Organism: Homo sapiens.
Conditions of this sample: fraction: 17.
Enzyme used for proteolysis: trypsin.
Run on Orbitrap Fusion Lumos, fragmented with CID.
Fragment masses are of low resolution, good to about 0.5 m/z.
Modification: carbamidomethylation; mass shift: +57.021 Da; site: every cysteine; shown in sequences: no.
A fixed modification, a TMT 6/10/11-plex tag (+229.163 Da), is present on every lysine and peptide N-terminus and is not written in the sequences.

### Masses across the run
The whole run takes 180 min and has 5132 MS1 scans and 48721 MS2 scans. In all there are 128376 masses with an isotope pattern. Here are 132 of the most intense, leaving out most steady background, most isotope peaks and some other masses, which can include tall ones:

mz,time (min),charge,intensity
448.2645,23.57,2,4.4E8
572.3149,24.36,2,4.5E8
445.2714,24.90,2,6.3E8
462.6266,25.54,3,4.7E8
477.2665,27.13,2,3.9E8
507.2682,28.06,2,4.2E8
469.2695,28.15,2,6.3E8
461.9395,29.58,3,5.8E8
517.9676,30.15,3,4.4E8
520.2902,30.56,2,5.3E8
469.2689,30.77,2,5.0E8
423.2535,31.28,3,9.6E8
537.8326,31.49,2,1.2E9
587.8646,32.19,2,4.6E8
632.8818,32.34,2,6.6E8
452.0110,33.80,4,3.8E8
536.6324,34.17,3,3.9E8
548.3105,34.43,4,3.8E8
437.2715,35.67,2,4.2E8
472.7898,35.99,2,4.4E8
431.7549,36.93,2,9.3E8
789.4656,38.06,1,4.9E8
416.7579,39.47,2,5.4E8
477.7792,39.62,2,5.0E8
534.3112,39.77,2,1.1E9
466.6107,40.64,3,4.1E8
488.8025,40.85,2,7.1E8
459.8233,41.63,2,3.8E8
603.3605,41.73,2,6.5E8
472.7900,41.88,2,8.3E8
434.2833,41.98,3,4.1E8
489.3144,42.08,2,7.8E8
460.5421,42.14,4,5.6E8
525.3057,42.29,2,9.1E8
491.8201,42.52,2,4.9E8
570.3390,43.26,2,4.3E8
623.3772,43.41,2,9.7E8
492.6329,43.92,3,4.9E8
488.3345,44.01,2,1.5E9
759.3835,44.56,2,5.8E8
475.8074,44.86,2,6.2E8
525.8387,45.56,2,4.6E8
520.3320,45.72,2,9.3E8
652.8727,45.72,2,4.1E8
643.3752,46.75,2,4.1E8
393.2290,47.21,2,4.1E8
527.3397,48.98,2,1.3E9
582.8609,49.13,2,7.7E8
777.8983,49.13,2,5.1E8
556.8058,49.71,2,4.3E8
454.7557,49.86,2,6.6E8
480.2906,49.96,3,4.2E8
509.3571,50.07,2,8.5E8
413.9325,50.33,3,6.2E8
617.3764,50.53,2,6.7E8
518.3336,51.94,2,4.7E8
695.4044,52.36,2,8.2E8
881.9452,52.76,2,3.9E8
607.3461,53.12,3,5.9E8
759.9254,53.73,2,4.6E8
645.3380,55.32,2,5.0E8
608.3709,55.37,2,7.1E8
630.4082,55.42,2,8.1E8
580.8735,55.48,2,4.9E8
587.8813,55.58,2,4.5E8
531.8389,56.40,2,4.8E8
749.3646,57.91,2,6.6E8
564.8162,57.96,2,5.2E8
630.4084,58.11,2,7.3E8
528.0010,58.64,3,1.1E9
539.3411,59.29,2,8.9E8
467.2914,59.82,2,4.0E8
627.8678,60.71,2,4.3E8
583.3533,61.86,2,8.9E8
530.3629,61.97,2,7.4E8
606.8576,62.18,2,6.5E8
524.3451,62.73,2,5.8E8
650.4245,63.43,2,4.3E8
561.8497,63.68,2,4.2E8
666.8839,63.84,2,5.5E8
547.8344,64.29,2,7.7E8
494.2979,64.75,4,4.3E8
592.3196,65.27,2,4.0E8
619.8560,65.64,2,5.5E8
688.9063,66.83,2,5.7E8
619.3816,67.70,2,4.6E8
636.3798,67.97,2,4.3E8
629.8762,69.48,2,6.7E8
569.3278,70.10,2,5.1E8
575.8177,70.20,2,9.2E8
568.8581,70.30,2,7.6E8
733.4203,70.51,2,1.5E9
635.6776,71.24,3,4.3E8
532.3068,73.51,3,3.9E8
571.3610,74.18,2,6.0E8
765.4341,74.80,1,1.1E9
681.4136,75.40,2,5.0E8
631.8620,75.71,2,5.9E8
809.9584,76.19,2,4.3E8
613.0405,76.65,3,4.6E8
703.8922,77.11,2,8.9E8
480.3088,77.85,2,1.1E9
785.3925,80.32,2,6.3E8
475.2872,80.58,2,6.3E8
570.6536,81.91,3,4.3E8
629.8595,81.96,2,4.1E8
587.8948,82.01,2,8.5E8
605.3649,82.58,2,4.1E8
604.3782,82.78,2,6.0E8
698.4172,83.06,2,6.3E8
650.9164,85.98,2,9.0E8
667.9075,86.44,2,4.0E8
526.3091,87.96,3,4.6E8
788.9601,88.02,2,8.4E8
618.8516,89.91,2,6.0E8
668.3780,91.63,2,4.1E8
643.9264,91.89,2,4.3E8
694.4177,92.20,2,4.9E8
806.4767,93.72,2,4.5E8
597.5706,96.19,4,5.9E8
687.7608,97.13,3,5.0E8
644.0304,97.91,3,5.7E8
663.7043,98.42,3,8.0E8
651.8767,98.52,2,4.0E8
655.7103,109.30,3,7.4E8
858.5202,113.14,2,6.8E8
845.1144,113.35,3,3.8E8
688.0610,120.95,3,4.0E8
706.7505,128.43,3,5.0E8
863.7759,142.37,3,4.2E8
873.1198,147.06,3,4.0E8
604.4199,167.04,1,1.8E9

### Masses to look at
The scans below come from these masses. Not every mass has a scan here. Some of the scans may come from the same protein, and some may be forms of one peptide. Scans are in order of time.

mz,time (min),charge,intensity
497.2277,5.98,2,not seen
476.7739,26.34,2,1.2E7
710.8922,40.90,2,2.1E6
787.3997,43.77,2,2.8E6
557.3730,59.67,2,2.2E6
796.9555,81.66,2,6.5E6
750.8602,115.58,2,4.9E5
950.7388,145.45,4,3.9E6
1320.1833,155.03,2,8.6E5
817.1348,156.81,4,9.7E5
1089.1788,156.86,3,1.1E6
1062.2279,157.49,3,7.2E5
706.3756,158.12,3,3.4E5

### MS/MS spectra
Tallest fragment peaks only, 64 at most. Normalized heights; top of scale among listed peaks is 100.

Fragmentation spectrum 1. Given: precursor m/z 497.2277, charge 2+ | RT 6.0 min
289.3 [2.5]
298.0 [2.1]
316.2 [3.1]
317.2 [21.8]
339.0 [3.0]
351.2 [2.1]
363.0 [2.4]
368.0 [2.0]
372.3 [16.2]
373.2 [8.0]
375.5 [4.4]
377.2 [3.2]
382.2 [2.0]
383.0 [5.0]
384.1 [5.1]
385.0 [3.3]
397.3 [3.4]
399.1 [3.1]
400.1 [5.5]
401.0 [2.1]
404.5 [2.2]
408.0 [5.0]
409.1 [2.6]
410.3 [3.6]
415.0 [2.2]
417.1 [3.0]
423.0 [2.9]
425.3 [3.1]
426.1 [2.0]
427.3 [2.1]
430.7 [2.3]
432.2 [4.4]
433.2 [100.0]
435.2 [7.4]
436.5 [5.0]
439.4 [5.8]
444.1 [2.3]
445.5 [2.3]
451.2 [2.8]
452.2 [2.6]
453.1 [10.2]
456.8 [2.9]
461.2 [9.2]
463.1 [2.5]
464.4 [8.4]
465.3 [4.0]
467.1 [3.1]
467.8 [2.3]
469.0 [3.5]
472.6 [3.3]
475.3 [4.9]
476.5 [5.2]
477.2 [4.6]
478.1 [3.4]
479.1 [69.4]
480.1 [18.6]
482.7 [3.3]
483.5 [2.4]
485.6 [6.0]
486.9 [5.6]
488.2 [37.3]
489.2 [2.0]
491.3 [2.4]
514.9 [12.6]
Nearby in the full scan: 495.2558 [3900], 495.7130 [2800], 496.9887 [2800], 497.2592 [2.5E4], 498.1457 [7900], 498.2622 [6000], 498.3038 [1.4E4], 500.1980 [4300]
Top hit: no peptide assigned

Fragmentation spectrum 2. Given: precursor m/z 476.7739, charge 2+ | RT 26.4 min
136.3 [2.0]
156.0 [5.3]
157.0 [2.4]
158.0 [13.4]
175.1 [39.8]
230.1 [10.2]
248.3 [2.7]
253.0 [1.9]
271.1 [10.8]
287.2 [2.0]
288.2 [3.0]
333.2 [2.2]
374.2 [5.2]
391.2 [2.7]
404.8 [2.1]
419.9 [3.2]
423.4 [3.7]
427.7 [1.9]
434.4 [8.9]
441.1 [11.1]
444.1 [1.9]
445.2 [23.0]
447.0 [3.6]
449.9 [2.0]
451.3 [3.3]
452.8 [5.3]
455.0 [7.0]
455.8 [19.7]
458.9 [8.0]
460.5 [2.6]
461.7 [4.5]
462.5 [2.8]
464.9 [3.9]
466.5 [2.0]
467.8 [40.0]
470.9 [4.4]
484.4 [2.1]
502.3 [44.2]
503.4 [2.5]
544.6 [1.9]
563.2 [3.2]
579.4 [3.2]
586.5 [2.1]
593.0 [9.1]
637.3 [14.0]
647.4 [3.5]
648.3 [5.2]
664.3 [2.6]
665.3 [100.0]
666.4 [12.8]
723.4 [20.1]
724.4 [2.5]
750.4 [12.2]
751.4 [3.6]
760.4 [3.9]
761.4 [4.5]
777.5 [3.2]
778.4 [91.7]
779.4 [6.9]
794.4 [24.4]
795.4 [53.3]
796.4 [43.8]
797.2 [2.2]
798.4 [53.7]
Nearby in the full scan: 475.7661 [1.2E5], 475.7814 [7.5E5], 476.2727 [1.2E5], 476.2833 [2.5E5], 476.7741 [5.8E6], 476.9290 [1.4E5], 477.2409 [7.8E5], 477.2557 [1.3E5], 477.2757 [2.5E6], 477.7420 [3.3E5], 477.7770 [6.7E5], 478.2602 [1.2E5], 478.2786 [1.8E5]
Top hit: GSSGFLR
How sure: uncertain, 50%
Next best: something unlisted, uncertain, 50%
Source protein: HEAT repeat-containing protein 5A (HEATR5A, Q86XA9), if the peptide is right
Identified fragments:
136.3 [2.0] <unassigned>
156.0 [5.3] <unassigned>
157.0 [2.4] <unassigned>
158.0 [13.4] <y1-NH3>
175.1 [39.8] <y1>
230.1 [10.2] <unassigned>
248.3 [2.7] <unassigned>
253.0 [1.9] <unassigned>
271.1 [10.8] <y2-NH3>
287.2 [2.0] <b1>
288.2 [3.0] <y2>
333.2 [2.2] <unassigned>
374.2 [5.2] <b2>
391.2 [2.7] <unassigned>
404.8 [2.1] <unassigned>
419.9 [3.2] <unassigned>
423.4 [3.7] <unassigned>
427.7 [1.9] <unassigned>
434.4 [8.9] <unassigned>
441.1 [11.1] <unassigned>
444.1 [1.9] <unassigned>
445.2 [23.0] <unassigned>
447.0 [3.6] <unassigned>
449.9 [2.0] <unassigned>
451.3 [3.3] <unassigned>
452.8 [5.3] <unassigned>
455.0 [7.0] <unassigned>
455.8 [19.7] <unassigned>
458.9 [8.0] <unassigned>
460.5 [2.6] <unassigned>
461.7 [4.5] <unassigned>
462.5 [2.8] <unassigned>
464.9 [3.9] <unassigned>
466.5 [2.0] <unassigned>
467.8 [40.0] <prec-H2O^2+>
470.9 [4.4] <unassigned>
484.4 [2.1] <unassigned>
502.3 [44.2] <unassigned>
503.4 [2.5] <unassigned>
544.6 [1.9] <unassigned>
563.2 [3.2] <unassigned>
579.4 [3.2] <y5>
586.5 [2.1] <unassigned>
593.0 [9.1] <unassigned>
637.3 [14.0] <a5>
647.4 [3.5] <b5-H2O>
648.3 [5.2] <unassigned>
664.3 [2.6] <unassigned>
665.3 [100.0] <b5>
666.4 [12.8] <unassigned>
723.4 [20.1] <unassigned>
724.4 [2.5] <unassigned>
750.4 [12.2] <a6>
751.4 [3.6] <unassigned>
760.4 [3.9] <b6-H2O>
761.4 [4.5] <unassigned>
777.5 [3.2] <unassigned>
778.4 [91.7] <b6>
779.4 [6.9] <b6 M+1>
794.4 [24.4] <unassigned>
795.4 [53.3] <unassigned>
796.4 [43.8] <unassigned>
797.2 [2.2] <unassigned>
798.4 [53.7] <unassigned>

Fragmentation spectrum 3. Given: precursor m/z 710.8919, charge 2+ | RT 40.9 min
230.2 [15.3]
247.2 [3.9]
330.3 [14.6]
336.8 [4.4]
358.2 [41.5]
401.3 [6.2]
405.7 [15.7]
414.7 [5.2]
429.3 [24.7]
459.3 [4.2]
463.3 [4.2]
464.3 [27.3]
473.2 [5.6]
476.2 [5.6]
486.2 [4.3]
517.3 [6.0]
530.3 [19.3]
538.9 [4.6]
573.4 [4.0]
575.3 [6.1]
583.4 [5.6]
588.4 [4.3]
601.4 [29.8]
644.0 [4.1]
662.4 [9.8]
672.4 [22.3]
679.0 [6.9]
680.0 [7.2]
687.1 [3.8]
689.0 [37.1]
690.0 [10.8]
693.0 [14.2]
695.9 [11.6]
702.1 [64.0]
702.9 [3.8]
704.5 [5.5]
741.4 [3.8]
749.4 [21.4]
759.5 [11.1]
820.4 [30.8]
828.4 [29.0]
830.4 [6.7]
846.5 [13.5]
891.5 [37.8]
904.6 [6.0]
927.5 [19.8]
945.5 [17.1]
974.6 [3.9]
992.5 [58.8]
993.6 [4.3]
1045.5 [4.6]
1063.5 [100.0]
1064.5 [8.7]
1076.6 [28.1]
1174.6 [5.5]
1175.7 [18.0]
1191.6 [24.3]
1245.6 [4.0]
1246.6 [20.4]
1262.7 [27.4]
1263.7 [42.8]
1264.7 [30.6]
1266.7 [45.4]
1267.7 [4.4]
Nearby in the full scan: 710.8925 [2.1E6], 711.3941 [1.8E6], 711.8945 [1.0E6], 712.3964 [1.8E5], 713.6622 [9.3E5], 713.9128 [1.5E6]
Top hit: QATAASSVMVAR
How sure: secure, 99%
Source protein: tRNA-dihydrouridine(20) synthase [NAD(P)+]-like (DUS2, Q9NX74)
Identified fragments:
230.2 [15.3] <unassigned>
247.2 [3.9] <unassigned>
330.3 [14.6] <a1>
336.8 [4.4] <unassigned>
358.2 [41.5] <b1>
401.3 [6.2] <a2>
405.7 [15.7] <unassigned>
414.7 [5.2] <unassigned>
429.3 [24.7] <b2>
459.3 [4.2] <unassigned>
463.3 [4.2] <unassigned>
464.3 [27.3] <unassigned>
473.2 [5.6] <unassigned>
476.2 [5.6] <y4>
486.2 [4.3] <unassigned>
517.3 [6.0] <unassigned>
530.3 [19.3] <b3>
538.9 [4.6] <unassigned>
573.4 [4.0] <a4>
575.3 [6.1] <y5>
583.4 [5.6] <b4-H2O>
588.4 [4.3] <unassigned>
601.4 [29.8] <b4>
644.0 [4.1] <unassigned>
662.4 [9.8] <y6>
672.4 [22.3] <b5>
679.0 [6.9] <unassigned>
680.0 [7.2] <unassigned>
687.1 [3.8] <unassigned>
689.0 [37.1] <unassigned>
690.0 [10.8] <unassigned>
693.0 [14.2] <unassigned>
695.9 [11.6] <unassigned>
702.1 [64.0] <prec-H2O^2+>
702.9 [3.8] <unassigned>
704.5 [5.5] <unassigned>
741.4 [3.8] <b6-H2O>
749.4 [21.4] <y7>
759.5 [11.1] <b6>
820.4 [30.8] <y8>
828.4 [29.0] <b7-H2O>
830.4 [6.7] <unassigned>
846.5 [13.5] <b7>
891.5 [37.8] <y9>
904.6 [6.0] <unassigned>
927.5 [19.8] <b8-H2O>
945.5 [17.1] <b8>
974.6 [3.9] <y10-H2O>
992.5 [58.8] <y10>
993.6 [4.3] <y10 M+1>
1045.5 [4.6] <y11-H2O>
1063.5 [100.0] <y11>
1064.5 [8.7] <y11 M+1>
1076.6 [28.1] <b9>
1174.6 [5.5] <unassigned>
1175.7 [18.0] <b10>
1191.6 [24.3] <unassigned>
1245.6 [4.0] <unassigned>
1246.6 [20.4] <b11>
1262.7 [27.4] <unassigned>
1263.7 [42.8] <unassigned>
1264.7 [30.6] <unassigned>
1266.7 [45.4] <unassigned>
1267.7 [4.4] <unassigned>

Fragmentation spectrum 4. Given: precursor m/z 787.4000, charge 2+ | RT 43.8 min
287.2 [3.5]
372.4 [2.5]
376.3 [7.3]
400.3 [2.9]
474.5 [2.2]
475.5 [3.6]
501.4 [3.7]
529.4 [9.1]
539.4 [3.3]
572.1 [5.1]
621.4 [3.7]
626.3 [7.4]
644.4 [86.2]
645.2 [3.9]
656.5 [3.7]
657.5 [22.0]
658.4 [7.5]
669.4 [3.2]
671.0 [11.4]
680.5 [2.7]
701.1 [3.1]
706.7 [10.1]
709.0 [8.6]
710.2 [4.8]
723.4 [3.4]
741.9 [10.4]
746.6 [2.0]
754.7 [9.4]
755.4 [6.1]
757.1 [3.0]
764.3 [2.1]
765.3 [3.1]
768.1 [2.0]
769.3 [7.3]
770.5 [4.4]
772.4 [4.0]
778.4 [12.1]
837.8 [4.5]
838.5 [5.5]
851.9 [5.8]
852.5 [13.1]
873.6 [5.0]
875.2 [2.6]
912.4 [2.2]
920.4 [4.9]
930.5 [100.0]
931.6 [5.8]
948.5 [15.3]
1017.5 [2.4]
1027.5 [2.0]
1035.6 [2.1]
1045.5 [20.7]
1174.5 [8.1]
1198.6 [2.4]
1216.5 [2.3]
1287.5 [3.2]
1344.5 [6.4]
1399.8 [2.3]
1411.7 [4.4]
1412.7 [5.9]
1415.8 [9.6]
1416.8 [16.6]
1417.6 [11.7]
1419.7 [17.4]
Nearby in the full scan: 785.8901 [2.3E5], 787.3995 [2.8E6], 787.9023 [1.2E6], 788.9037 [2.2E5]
Top hit: GLEDGSCSYK
How sure: secure, 99%
Source protein: Heterogeneous nuclear ribonucleoprotein L (HNRNPL, P14866)
Identified fragments:
287.2 [3.5] <b1>
372.4 [2.5] <a2>
376.3 [7.3] <y1>
400.3 [2.9] <b2>
474.5 [2.2] <unassigned>
475.5 [3.6] <unassigned>
501.4 [3.7] <a3>
529.4 [9.1] <b3>
539.4 [3.3] <y2>
572.1 [5.1] <unassigned>
621.4 [3.7] <unassigned>
626.3 [7.4] <unassigned>
644.4 [86.2] <b4>
645.2 [3.9] <b4 M+1>
656.5 [3.7] <unassigned>
657.5 [22.0] <unassigned>
658.4 [7.5] <unassigned>
669.4 [3.2] <unassigned>
671.0 [11.4] <unassigned>
680.5 [2.7] <unassigned>
701.1 [3.1] <unassigned>
706.7 [10.1] <unassigned>
709.0 [8.6] <unassigned>
710.2 [4.8] <unassigned>
723.4 [3.4] <unassigned>
741.9 [10.4] <unassigned>
746.6 [2.0] <unassigned>
754.7 [9.4] <unassigned>
755.4 [6.1] <unassigned>
757.1 [3.0] <unassigned>
764.3 [2.1] <unassigned>
765.3 [3.1] <unassigned>
768.1 [2.0] <unassigned>
769.3 [7.3] <unassigned>
770.5 [4.4] <unassigned>
772.4 [4.0] <unassigned>
778.4 [12.1] <prec-H2O^2+>
837.8 [4.5] <unassigned>
838.5 [5.5] <unassigned>
851.9 [5.8] <unassigned>
852.5 [13.1] <unassigned>
873.6 [5.0] <y5>
875.2 [2.6] <unassigned>
912.4 [2.2] <y6-H2O>
920.4 [4.9] <a7>
930.5 [100.0] <y6>
931.6 [5.8] <y6 M+1>
948.5 [15.3] <b7>
1017.5 [2.4] <b8-H2O>
1027.5 [2.0] <y7-H2O>
1035.6 [2.1] <b8>
1045.5 [20.7] <y7>
1174.5 [8.1] <y8>
1198.6 [2.4] <b9>
1216.5 [2.3] <unassigned>
1287.5 [3.2] <unassigned>
1344.5 [6.4] <unassigned>
1399.8 [2.3] <unassigned>
1411.7 [4.4] <unassigned>
1412.7 [5.9] <unassigned>
1415.8 [9.6] <unassigned>
1416.8 [16.6] <unassigned>
1417.6 [11.7] <unassigned>
1419.7 [17.4] <unassigned>

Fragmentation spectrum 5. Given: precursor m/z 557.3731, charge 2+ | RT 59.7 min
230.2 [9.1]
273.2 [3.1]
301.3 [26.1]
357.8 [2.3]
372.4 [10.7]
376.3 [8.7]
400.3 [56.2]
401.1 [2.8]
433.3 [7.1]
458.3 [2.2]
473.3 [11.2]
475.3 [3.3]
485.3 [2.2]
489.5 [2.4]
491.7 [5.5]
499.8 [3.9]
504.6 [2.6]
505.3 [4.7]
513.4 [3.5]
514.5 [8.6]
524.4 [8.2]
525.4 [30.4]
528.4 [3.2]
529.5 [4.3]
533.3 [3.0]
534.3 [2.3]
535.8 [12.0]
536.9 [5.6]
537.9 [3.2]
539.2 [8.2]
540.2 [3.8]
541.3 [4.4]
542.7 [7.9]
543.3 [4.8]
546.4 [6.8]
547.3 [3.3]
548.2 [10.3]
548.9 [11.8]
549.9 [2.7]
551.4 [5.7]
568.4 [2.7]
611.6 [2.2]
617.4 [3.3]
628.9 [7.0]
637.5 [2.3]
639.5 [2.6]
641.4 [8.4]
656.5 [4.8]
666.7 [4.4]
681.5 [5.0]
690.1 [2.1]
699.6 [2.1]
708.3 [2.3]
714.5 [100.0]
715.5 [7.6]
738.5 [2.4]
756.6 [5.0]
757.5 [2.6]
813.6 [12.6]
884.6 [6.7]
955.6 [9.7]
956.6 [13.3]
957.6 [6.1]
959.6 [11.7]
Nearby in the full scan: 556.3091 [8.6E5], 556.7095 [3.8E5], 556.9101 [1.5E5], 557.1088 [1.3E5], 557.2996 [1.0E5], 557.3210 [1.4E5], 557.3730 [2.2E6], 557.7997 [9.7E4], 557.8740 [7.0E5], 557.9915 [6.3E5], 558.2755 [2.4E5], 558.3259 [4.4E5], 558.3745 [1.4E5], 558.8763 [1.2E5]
Top hit: AVPALGK
How sure: secure, 99%
Source protein: Nonsense-mediated mRNA decay factor SMG7 (SMG7, Q92540)
Identified fragments:
230.2 [9.1] <unassigned>
273.2 [3.1] <a1>
301.3 [26.1] <b1>
357.8 [2.3] <unassigned>
372.4 [10.7] <a2>
376.3 [8.7] <y1>
400.3 [56.2] <b2>
401.1 [2.8] <unassigned>
433.3 [7.1] <y2>
458.3 [2.2] <unassigned>
473.3 [11.2] <unassigned>
475.3 [3.3] <unassigned>
485.3 [2.2] <unassigned>
489.5 [2.4] <unassigned>
491.7 [5.5] <unassigned>
499.8 [3.9] <unassigned>
504.6 [2.6] <unassigned>
505.3 [4.7] <unassigned>
513.4 [3.5] <unassigned>
514.5 [8.6] <unassigned>
524.4 [8.2] <unassigned>
525.4 [30.4] <unassigned>
528.4 [3.2] <y3-H2O>
529.5 [4.3] <y3-NH3>
533.3 [3.0] <unassigned>
534.3 [2.3] <unassigned>
535.8 [12.0] <unassigned>
536.9 [5.6] <unassigned>
537.9 [3.2] <unassigned>
539.2 [8.2] <unassigned>
540.2 [3.8] <unassigned>
541.3 [4.4] <unassigned>
542.7 [7.9] <unassigned>
543.3 [4.8] <unassigned>
546.4 [6.8] <y3>
547.3 [3.3] <y3 M+1>
548.2 [10.3] <prec-H2O^2+>
548.9 [11.8] <unassigned>
549.9 [2.7] <unassigned>
551.4 [5.7] <unassigned>
568.4 [2.7] <b4>
611.6 [2.2] <unassigned>
617.4 [3.3] <y4>
628.9 [7.0] <unassigned>
637.5 [2.3] <unassigned>
639.5 [2.6] <unassigned>
641.4 [8.4] <unassigned>
656.5 [4.8] <unassigned>
666.7 [4.4] <unassigned>
681.5 [5.0] <b5>
690.1 [2.1] <unassigned>
699.6 [2.1] <unassigned>
708.3 [2.3] <unassigned>
714.5 [100.0] <y5>
715.5 [7.6] <y5 M+1>
738.5 [2.4] <b6>
756.6 [5.0] <unassigned>
757.5 [2.6] <unassigned>
813.6 [12.6] <y6>
884.6 [6.7] <unassigned>
955.6 [9.7] <unassigned>
956.6 [13.3] <unassigned>
957.6 [6.1] <unassigned>
959.6 [11.7] <unassigned>

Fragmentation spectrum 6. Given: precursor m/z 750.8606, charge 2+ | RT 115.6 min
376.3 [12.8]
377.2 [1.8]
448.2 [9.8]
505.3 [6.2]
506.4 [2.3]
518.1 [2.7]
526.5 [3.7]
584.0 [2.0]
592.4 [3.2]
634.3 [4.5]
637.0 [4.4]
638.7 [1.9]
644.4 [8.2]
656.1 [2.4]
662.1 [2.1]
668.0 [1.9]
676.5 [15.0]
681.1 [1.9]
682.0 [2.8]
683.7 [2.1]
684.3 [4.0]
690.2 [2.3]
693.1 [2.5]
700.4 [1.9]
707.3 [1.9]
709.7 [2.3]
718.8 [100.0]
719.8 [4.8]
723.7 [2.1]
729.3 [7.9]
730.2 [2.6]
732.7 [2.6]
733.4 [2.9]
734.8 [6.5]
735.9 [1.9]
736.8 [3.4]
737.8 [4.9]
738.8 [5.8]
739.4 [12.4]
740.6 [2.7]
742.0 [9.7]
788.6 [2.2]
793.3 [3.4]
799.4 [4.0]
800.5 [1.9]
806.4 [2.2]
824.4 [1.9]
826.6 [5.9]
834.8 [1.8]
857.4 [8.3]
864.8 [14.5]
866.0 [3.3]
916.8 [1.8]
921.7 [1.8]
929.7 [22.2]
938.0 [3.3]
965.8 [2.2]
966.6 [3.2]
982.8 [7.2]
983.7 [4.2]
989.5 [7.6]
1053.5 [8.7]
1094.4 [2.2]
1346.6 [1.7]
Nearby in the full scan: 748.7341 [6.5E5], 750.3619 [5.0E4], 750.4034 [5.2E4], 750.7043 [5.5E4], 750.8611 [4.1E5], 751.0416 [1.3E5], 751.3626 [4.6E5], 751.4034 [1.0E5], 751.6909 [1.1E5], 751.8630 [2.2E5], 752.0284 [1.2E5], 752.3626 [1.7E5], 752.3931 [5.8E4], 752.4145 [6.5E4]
Top hit: LWDM(ox)FDSWR
How sure: probable, 90%
Source protein: Periodic tryptophan protein 2 homolog (PWP2, Q15269)
Identified fragments:
376.3 [12.8] <unassigned>
377.2 [1.8] <unassigned>
448.2 [9.8] <y3>
505.3 [6.2] <unassigned>
506.4 [2.3] <unassigned>
518.1 [2.7] <unassigned>
526.5 [3.7] <unassigned>
584.0 [2.0] <unassigned>
592.4 [3.2] <unassigned>
634.3 [4.5] <unassigned>
637.0 [4.4] <unassigned>
638.7 [1.9] <unassigned>
644.4 [8.2] <b3>
656.1 [2.4] <unassigned>
662.1 [2.1] <unassigned>
668.0 [1.9] <unassigned>
676.5 [15.0] <unassigned>
681.1 [1.9] <unassigned>
682.0 [2.8] <unassigned>
683.7 [2.1] <unassigned>
684.3 [4.0] <unassigned>
690.2 [2.3] <unassigned>
693.1 [2.5] <unassigned>
700.4 [1.9] <unassigned>
707.3 [1.9] <unassigned>
709.7 [2.3] <unassigned>
718.8 [100.0] <unassigned>
719.8 [4.8] <unassigned>
723.7 [2.1] <unassigned>
729.3 [7.9] <unassigned>
730.2 [2.6] <unassigned>
732.7 [2.6] <unassigned>
733.4 [2.9] <unassigned>
734.8 [6.5] <unassigned>
735.9 [1.9] <unassigned>
736.8 [3.4] <unassigned>
737.8 [4.9] <unassigned>
738.8 [5.8] <unassigned>
739.4 [12.4] <unassigned>
740.6 [2.7] <unassigned>
742.0 [9.7] <prec-H2O^2+>
788.6 [2.2] <unassigned>
793.3 [3.4] <unassigned>
799.4 [4.0] <unassigned>
800.5 [1.9] <unassigned>
806.4 [2.2] <unassigned>
824.4 [1.9] <unassigned>
826.6 [5.9] <unassigned>
834.8 [1.8] <unassigned>
857.4 [8.3] <y6>
864.8 [14.5] <unassigned>
866.0 [3.3] <unassigned>
916.8 [1.8] <unassigned>
921.7 [1.8] <unassigned>
929.7 [22.2] <unassigned>
938.0 [3.3] <unassigned>
965.8 [2.2] <unassigned>
966.6 [3.2] <unassigned>
982.8 [7.2] <unassigned>
983.7 [4.2] <unassigned>
989.5 [7.6] <unassigned>
1053.5 [8.7] <b6>
1094.4 [2.2] <unassigned>
1346.6 [1.7] <unassigned>

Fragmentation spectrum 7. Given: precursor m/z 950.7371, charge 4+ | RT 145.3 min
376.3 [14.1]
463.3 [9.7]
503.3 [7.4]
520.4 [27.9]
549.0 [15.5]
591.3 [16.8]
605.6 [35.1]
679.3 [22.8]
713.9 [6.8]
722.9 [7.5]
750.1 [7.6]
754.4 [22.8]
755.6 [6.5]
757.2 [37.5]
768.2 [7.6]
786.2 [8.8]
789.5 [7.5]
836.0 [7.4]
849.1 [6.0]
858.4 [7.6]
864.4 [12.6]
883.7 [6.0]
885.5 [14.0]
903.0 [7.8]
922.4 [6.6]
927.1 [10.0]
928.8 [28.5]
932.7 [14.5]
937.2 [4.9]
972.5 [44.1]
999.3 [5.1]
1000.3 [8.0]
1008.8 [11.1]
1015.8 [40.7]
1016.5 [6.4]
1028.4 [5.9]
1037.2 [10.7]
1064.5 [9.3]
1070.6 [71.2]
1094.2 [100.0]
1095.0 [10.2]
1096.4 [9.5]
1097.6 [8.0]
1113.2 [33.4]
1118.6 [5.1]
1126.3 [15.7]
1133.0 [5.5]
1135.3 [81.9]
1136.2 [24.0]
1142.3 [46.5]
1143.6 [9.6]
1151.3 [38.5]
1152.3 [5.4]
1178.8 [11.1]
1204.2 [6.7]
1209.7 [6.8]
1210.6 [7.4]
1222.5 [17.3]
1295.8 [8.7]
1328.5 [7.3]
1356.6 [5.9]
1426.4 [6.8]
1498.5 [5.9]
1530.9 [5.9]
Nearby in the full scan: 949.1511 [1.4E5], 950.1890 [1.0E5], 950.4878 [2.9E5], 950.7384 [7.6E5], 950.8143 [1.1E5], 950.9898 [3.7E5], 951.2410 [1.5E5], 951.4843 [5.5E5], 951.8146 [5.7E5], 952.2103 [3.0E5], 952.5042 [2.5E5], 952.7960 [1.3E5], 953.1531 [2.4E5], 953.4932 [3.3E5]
Top hit: VSYPLCFIFSSPVGCKPEQQMMYAGSK isolated at M+1
How sure: favoured, 80%
Next best: something unlisted, outside chance, 20%
Source protein: Glia maturation factor beta (GMFB, P60983) (or a close relative), if the peptide is right
Identified fragments:
376.3 [14.1] <y1>
463.3 [9.7] <y2>
503.3 [7.4] <y3-NH3>
520.4 [27.9] <y3>
549.0 [15.5] <b7^2+>
591.3 [16.8] <y4>
605.6 [35.1] <b8^2+>
679.3 [22.8] <unassigned>
713.9 [6.8] <unassigned>
722.9 [7.5] <unassigned>
750.1 [7.6] <y11^2+>
754.4 [22.8] <y5>
755.6 [6.5] <unassigned>
757.2 [37.5] <y16^3+>
768.2 [7.6] <unassigned>
786.2 [8.8] <y17^3+>
789.5 [7.5] <b5>
836.0 [7.4] <unassigned>
849.1 [6.0] <unassigned>
858.4 [7.6] <unassigned>
864.4 [12.6] <y19^3+ or b13^2+>
883.7 [6.0] <unassigned>
885.5 [14.0] <y6>
903.0 [7.8] <unassigned>
922.4 [6.6] <unassigned>
927.1 [10.0] <unassigned>
928.8 [28.5] <y12^2+>
932.7 [14.5] <unassigned>
937.2 [4.9] <unassigned>
972.5 [44.1] <b15^2+>
999.3 [5.1] <unassigned>
1000.3 [8.0] <unassigned>
1008.8 [11.1] <y13^2+>
1015.8 [40.7] <unassigned>
1016.5 [6.4] <y7>
1028.4 [5.9] <unassigned>
1037.2 [10.7] <y14^2+>
1064.5 [9.3] <unassigned>
1070.6 [71.2] <unassigned>
1094.2 [100.0] <unassigned>
1095.0 [10.2] <unassigned>
1096.4 [9.5] <b7>
1097.6 [8.0] <b7 M+1>
1113.2 [33.4] <unassigned>
1118.6 [5.1] <unassigned>
1126.3 [15.7] <y16-H2O^2+>
1133.0 [5.5] <unassigned>
1135.3 [81.9] <y16^2+>
1136.2 [24.0] <unassigned>
1142.3 [46.5] <b16-H2O^2+>
1143.6 [9.6] <unassigned>
1151.3 [38.5] <b16^2+>
1152.3 [5.4] <unassigned>
1178.8 [11.1] <y17^2+>
1204.2 [6.7] <unassigned>
1209.7 [6.8] <b8>
1210.6 [7.4] <unassigned>
1222.5 [17.3] <y18^2+>
1295.8 [8.7] <y19^2+>
1328.5 [7.3] <b19^2+>
1356.6 [5.9] <b9>
1426.4 [6.8] <unassigned>
1498.5 [5.9] <unassigned>
1530.9 [5.9] <b11>

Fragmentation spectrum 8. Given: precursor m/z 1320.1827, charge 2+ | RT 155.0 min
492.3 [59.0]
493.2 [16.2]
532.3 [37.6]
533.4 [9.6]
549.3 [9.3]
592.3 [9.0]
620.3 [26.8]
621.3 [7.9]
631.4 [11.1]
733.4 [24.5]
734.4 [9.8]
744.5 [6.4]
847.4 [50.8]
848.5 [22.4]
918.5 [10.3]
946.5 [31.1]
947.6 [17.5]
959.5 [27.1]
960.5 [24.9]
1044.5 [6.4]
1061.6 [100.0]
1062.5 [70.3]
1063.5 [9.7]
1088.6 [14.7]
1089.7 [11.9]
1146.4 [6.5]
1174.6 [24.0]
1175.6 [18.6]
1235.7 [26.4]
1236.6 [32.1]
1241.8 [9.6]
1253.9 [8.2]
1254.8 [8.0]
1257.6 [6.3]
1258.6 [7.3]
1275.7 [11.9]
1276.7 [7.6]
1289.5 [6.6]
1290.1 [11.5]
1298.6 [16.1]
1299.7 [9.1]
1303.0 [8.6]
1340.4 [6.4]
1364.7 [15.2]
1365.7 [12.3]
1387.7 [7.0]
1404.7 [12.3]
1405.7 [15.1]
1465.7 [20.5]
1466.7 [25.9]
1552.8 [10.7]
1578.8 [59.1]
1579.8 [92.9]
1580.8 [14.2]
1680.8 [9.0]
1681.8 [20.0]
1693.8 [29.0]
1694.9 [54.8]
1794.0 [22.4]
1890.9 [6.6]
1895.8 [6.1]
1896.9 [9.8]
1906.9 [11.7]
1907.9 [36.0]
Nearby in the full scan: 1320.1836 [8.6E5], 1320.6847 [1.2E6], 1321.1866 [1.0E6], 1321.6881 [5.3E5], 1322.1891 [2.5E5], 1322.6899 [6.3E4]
Top hit: FDGALNVDLTEFQ(deam)TNLVPYPR
How sure: favoured, 70%
Next best: FDGALNVDLTEFQTN(deam)LVPYPR, outside chance, 30%
Too few site-determining ions to place the modification firmly.
Source protein: Tubulin alpha-1A chain (TUBA1A, Q71U36) (or a close relative)
Identified fragments under the best match:
492.3 [59.0] <b2>
493.2 [16.2] <b2 M+1>
532.3 [37.6] <y4>
533.4 [9.6] <y4 M+1>
549.3 [9.3] <b3>
592.3 [9.0] <a4>
620.3 [26.8] <b4>
621.3 [7.9] <b4 M+1>
631.4 [11.1] <y5>
733.4 [24.5] <b5>
734.4 [9.8] <b5 M+1>
744.5 [6.4] <y6>
847.4 [50.8] <b6>
848.5 [22.4] <b6 M+1>
918.5 [10.3] <a7>
946.5 [31.1] <b7>
947.6 [17.5] <b7 M+1>
959.5 [27.1] <y8>
960.5 [24.9] <unassigned>
1044.5 [6.4] <b8-NH3>
1061.6 [100.0] <b8>
1062.5 [70.3] <b8 M+1>
1063.5 [9.7] <unassigned>
1088.6 [14.7] <y9>
1089.7 [11.9] <y9 M+1>
1146.4 [6.5] <unassigned>
1174.6 [24.0] <b9>
1175.6 [18.6] <b9 M+1>
1235.7 [26.4] <y10>
1236.6 [32.1] <unassigned>
1241.8 [9.6] <unassigned>
1253.9 [8.2] <unassigned>
1254.8 [8.0] <unassigned>
1257.6 [6.3] <b10-H2O>
1258.6 [7.3] <b10-NH3>
1275.7 [11.9] <b10>
1276.7 [7.6] <b10 M+1>
1289.5 [6.6] <unassigned>
1290.1 [11.5] <unassigned>
1298.6 [16.1] <unassigned>
1299.7 [9.1] <unassigned>
1303.0 [8.6] <unassigned>
1340.4 [6.4] <unassigned>
1364.7 [15.2] <y11>
1365.7 [12.3] <y11 M+1>
1387.7 [7.0] <b11-NH3>
1404.7 [12.3] <b11>
1405.7 [15.1] <unassigned>
1465.7 [20.5] <y12>
1466.7 [25.9] <unassigned>
1552.8 [10.7] <unassigned>
1578.8 [59.1] <y13>
1579.8 [92.9] <unassigned>
1580.8 [14.2] <unassigned>
1680.8 [9.0] <b13>
1681.8 [20.0] <unassigned>
1693.8 [29.0] <y14>
1694.9 [54.8] <unassigned>
1794.0 [22.4] <unassigned>
1890.9 [6.6] <unassigned>
1895.8 [6.1] <b15>
1896.9 [9.8] <unassigned>
1906.9 [11.7] <y16>
1907.9 [36.0] <unassigned>

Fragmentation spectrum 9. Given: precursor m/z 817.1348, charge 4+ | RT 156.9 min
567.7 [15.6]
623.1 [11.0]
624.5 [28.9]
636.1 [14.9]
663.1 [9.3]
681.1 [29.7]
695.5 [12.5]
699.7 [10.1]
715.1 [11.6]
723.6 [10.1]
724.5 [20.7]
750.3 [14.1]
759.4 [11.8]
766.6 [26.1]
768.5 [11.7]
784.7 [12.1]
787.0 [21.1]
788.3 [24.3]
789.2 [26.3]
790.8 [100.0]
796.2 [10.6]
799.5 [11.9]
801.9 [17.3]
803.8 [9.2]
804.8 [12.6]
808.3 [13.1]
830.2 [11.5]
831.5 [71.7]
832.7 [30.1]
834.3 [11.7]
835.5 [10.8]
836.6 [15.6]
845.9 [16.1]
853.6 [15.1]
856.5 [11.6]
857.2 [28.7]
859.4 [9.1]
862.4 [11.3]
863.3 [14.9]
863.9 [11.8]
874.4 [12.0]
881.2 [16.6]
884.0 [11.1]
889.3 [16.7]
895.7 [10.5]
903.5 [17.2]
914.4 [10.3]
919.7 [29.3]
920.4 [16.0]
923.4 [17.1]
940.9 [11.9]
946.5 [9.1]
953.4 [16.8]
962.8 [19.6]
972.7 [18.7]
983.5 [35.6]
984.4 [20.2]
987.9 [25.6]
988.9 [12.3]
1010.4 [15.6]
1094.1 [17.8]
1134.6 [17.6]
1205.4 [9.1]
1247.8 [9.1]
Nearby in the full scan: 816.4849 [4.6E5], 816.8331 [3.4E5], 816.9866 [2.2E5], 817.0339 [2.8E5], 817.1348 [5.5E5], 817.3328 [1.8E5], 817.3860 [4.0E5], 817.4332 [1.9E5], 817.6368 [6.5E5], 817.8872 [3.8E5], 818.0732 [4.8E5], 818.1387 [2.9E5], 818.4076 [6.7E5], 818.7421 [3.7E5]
Top hit: LLASEIYDILQSSNM(ox)ADGDSFNEMNSR
How sure: probable, 85%
Next best: something unlisted, outside chance, 15%
Source protein: Armadillo repeat-containing protein 1 (ARMC1, Q9NVT9)
Identified fragments:
567.7 [15.6] <unassigned>
623.1 [11.0] <unassigned>
624.5 [28.9] <unassigned>
636.1 [14.9] <unassigned>
663.1 [9.3] <unassigned>
681.1 [29.7] <unassigned>
695.5 [12.5] <unassigned>
699.7 [10.1] <unassigned>
715.1 [11.6] <unassigned>
723.6 [10.1] <unassigned>
724.5 [20.7] <unassigned>
750.3 [14.1] <y6>
759.4 [11.8] <unassigned>
766.6 [26.1] <unassigned>
768.5 [11.7] <unassigned>
784.7 [12.1] <unassigned>
787.0 [21.1] <unassigned>
788.3 [24.3] <unassigned>
789.2 [26.3] <unassigned>
790.8 [100.0] <unassigned>
796.2 [10.6] <unassigned>
799.5 [11.9] <unassigned>
801.9 [17.3] <unassigned>
803.8 [9.2] <unassigned>
804.8 [12.6] <unassigned>
808.3 [13.1] <unassigned>
830.2 [11.5] <unassigned>
831.5 [71.7] <b13^2+>
832.7 [30.1] <unassigned>
834.3 [11.7] <unassigned>
835.5 [10.8] <unassigned>
836.6 [15.6] <unassigned>
845.9 [16.1] <y15^2+>
853.6 [15.1] <unassigned>
856.5 [11.6] <b6>
857.2 [28.7] <unassigned>
859.4 [9.1] <unassigned>
862.4 [11.3] <unassigned>
863.3 [14.9] <unassigned>
863.9 [11.8] <unassigned>
874.4 [12.0] <unassigned>
881.2 [16.6] <unassigned>
884.0 [11.1] <unassigned>
889.3 [16.7] <b14^2+ or y16^2+>
895.7 [10.5] <unassigned>
903.5 [17.2] <unassigned>
914.4 [10.3] <unassigned>
919.7 [29.3] <unassigned>
920.4 [16.0] <unassigned>
923.4 [17.1] <unassigned>
940.9 [11.9] <unassigned>
946.5 [9.1] <unassigned>
953.4 [16.8] <y17^2+ or b15-H2O^2+>
962.8 [19.6] <b15^2+>
972.7 [18.7] <unassigned>
983.5 [35.6] <unassigned>
984.4 [20.2] <unassigned>
987.9 [25.6] <unassigned>
988.9 [12.3] <unassigned>
1010.4 [15.6] <unassigned>
1094.1 [17.8] <unassigned>
1134.6 [17.6] <b8>
1205.4 [9.1] <y21^2+>
1247.8 [9.1] <b9>

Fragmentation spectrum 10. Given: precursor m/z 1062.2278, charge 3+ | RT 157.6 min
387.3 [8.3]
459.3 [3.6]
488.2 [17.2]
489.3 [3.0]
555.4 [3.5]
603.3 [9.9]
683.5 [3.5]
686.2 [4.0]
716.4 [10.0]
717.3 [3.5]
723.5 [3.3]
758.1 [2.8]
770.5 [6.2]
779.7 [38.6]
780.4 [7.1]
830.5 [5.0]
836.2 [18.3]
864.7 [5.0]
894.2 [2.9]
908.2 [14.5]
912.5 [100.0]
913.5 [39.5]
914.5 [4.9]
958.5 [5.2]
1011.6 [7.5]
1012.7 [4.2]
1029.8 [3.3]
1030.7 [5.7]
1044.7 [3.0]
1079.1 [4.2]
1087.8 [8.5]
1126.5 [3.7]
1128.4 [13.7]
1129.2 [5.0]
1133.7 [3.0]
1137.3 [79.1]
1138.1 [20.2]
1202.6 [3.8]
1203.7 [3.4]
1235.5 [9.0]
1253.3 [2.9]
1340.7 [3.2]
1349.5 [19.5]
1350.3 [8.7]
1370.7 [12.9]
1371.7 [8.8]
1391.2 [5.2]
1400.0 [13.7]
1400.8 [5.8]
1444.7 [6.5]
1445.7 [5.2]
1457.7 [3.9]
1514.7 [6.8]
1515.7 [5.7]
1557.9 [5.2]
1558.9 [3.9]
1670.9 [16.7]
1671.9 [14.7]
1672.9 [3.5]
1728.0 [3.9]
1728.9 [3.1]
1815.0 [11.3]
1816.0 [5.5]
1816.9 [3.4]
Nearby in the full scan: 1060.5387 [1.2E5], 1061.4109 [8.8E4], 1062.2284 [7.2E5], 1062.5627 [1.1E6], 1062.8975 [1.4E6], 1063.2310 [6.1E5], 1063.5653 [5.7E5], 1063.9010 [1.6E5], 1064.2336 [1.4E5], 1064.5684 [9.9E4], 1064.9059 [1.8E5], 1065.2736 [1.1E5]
Top hit: LLVQFQDEGGQLLGSPFDVPVDITPDR
How sure: secure, 99%
Source protein: Notchless protein homolog 1 (NLE1, Q9NVX2)
Identified fragments:
387.3 [8.3] <y3>
459.3 [3.6] <unassigned>
488.2 [17.2] <y4>
489.3 [3.0] <y4 M+1>
555.4 [3.5] <b3>
603.3 [9.9] <unassigned>
683.5 [3.5] <b4>
686.2 [4.0] <unassigned>
716.4 [10.0] <y6>
717.3 [3.5] <y6 M+1>
723.5 [3.3] <unassigned>
758.1 [2.8] <y14^2+>
770.5 [6.2] <unassigned>
779.7 [38.6] <b12^2+>
780.4 [7.1] <unassigned>
830.5 [5.0] <b5>
836.2 [18.3] <b13^2+>
864.7 [5.0] <b14^2+>
894.2 [2.9] <unassigned>
908.2 [14.5] <b15^2+>
912.5 [100.0] <y8>
913.5 [39.5] <y8 M+1>
914.5 [4.9] <unassigned>
958.5 [5.2] <b6>
1011.6 [7.5] <y9>
1012.7 [4.2] <y9 M+1>
1029.8 [3.3] <unassigned>
1030.7 [5.7] <unassigned>
1044.7 [3.0] <unassigned>
1079.1 [4.2] <unassigned>
1087.8 [8.5] <b18^2+>
1126.5 [3.7] <y10>
1128.4 [13.7] <unassigned>
1129.2 [5.0] <unassigned>
1133.7 [3.0] <unassigned>
1137.3 [79.1] <b19^2+>
1138.1 [20.2] <unassigned>
1202.6 [3.8] <b8>
1203.7 [3.4] <b8 M+1>
1235.5 [9.0] <b21^2+>
1253.3 [2.9] <unassigned>
1340.7 [3.2] <unassigned>
1349.5 [19.5] <b23^2+>
1350.3 [8.7] <unassigned>
1370.7 [12.9] <y12>
1371.7 [8.8] <y12 M+1>
1391.2 [5.2] <unassigned>
1400.0 [13.7] <b24^2+>
1400.8 [5.8] <unassigned>
1444.7 [6.5] <b11>
1445.7 [5.2] <b11 M+1>
1457.7 [3.9] <y13>
1514.7 [6.8] <y14>
1515.7 [5.7] <y14 M+1>
1557.9 [5.2] <b12>
1558.9 [3.9] <b12 M+1>
1670.9 [16.7] <b13>
1671.9 [14.7] <b13 M+1>
1672.9 [3.5] <unassigned>
1728.0 [3.9] <b14>
1728.9 [3.1] <b14 M+1>
1815.0 [11.3] <b15>
1816.0 [5.5] <b15 M+1>
1816.9 [3.4] <unassigned>

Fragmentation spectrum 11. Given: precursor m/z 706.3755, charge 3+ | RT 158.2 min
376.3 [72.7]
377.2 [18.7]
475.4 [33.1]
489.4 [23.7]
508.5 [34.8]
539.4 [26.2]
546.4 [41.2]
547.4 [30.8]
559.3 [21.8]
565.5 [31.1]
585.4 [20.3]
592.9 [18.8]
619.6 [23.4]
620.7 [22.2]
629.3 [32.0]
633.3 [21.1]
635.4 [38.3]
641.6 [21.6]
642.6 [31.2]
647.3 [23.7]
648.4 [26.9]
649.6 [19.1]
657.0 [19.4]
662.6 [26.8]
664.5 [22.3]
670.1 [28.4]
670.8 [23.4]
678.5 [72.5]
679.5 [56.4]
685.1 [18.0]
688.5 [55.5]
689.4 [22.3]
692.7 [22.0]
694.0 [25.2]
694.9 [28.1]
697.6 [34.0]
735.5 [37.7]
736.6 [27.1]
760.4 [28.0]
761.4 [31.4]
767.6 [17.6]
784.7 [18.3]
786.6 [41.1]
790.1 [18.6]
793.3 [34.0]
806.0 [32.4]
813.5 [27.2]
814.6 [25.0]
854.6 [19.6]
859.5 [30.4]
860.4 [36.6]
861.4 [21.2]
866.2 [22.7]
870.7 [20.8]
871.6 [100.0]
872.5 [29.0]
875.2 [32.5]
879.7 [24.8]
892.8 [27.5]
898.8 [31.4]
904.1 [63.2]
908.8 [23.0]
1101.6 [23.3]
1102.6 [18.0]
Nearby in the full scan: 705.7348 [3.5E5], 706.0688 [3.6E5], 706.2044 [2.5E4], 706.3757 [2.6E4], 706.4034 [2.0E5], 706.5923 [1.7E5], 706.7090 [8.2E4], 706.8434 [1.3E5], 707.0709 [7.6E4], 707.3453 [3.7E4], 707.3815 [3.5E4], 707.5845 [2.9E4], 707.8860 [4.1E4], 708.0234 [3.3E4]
Top hit: not identified

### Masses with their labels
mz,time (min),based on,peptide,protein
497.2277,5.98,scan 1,not assigned,-
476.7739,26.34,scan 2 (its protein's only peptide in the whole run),GSSGFLR (only a guess),"HEATR5A, if the peptide is right (rests on one peptide)"
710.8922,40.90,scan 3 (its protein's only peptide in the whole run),QATAASSVMVAR,DUS2 (rests on one peptide)
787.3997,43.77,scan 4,GLEDGSCSYK,HNRNPL
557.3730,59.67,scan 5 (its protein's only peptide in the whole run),AVPALGK,SMG7 (rests on one peptide)
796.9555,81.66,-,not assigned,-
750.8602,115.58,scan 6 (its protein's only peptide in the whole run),LWDM(ox)FDSWR,PWP2 (rests on one peptide)
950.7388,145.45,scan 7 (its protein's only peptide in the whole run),VSYPLCFIFSSPVGCKPEQQMMYAGSK isolated at M+1 (uncertain),"GMFB (or a close relative), if the peptide is right (rests on one peptide)"
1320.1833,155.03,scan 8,FDGALNVDLTEFQ(deam)TNLVPYPR (site uncertain),TUBA1A (or a close relative)
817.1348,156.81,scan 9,LLASEIYDILQSSNM(ox)ADGDSFNEMNSR,ARMC1
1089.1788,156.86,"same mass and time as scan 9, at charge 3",LLASEIYDILQSSNM(ox)ADGDSFNEMNSR,ARMC1
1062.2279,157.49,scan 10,LLVQFQDEGGQLLGSPFDVPVDITPDR,NLE1
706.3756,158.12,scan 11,not assigned,-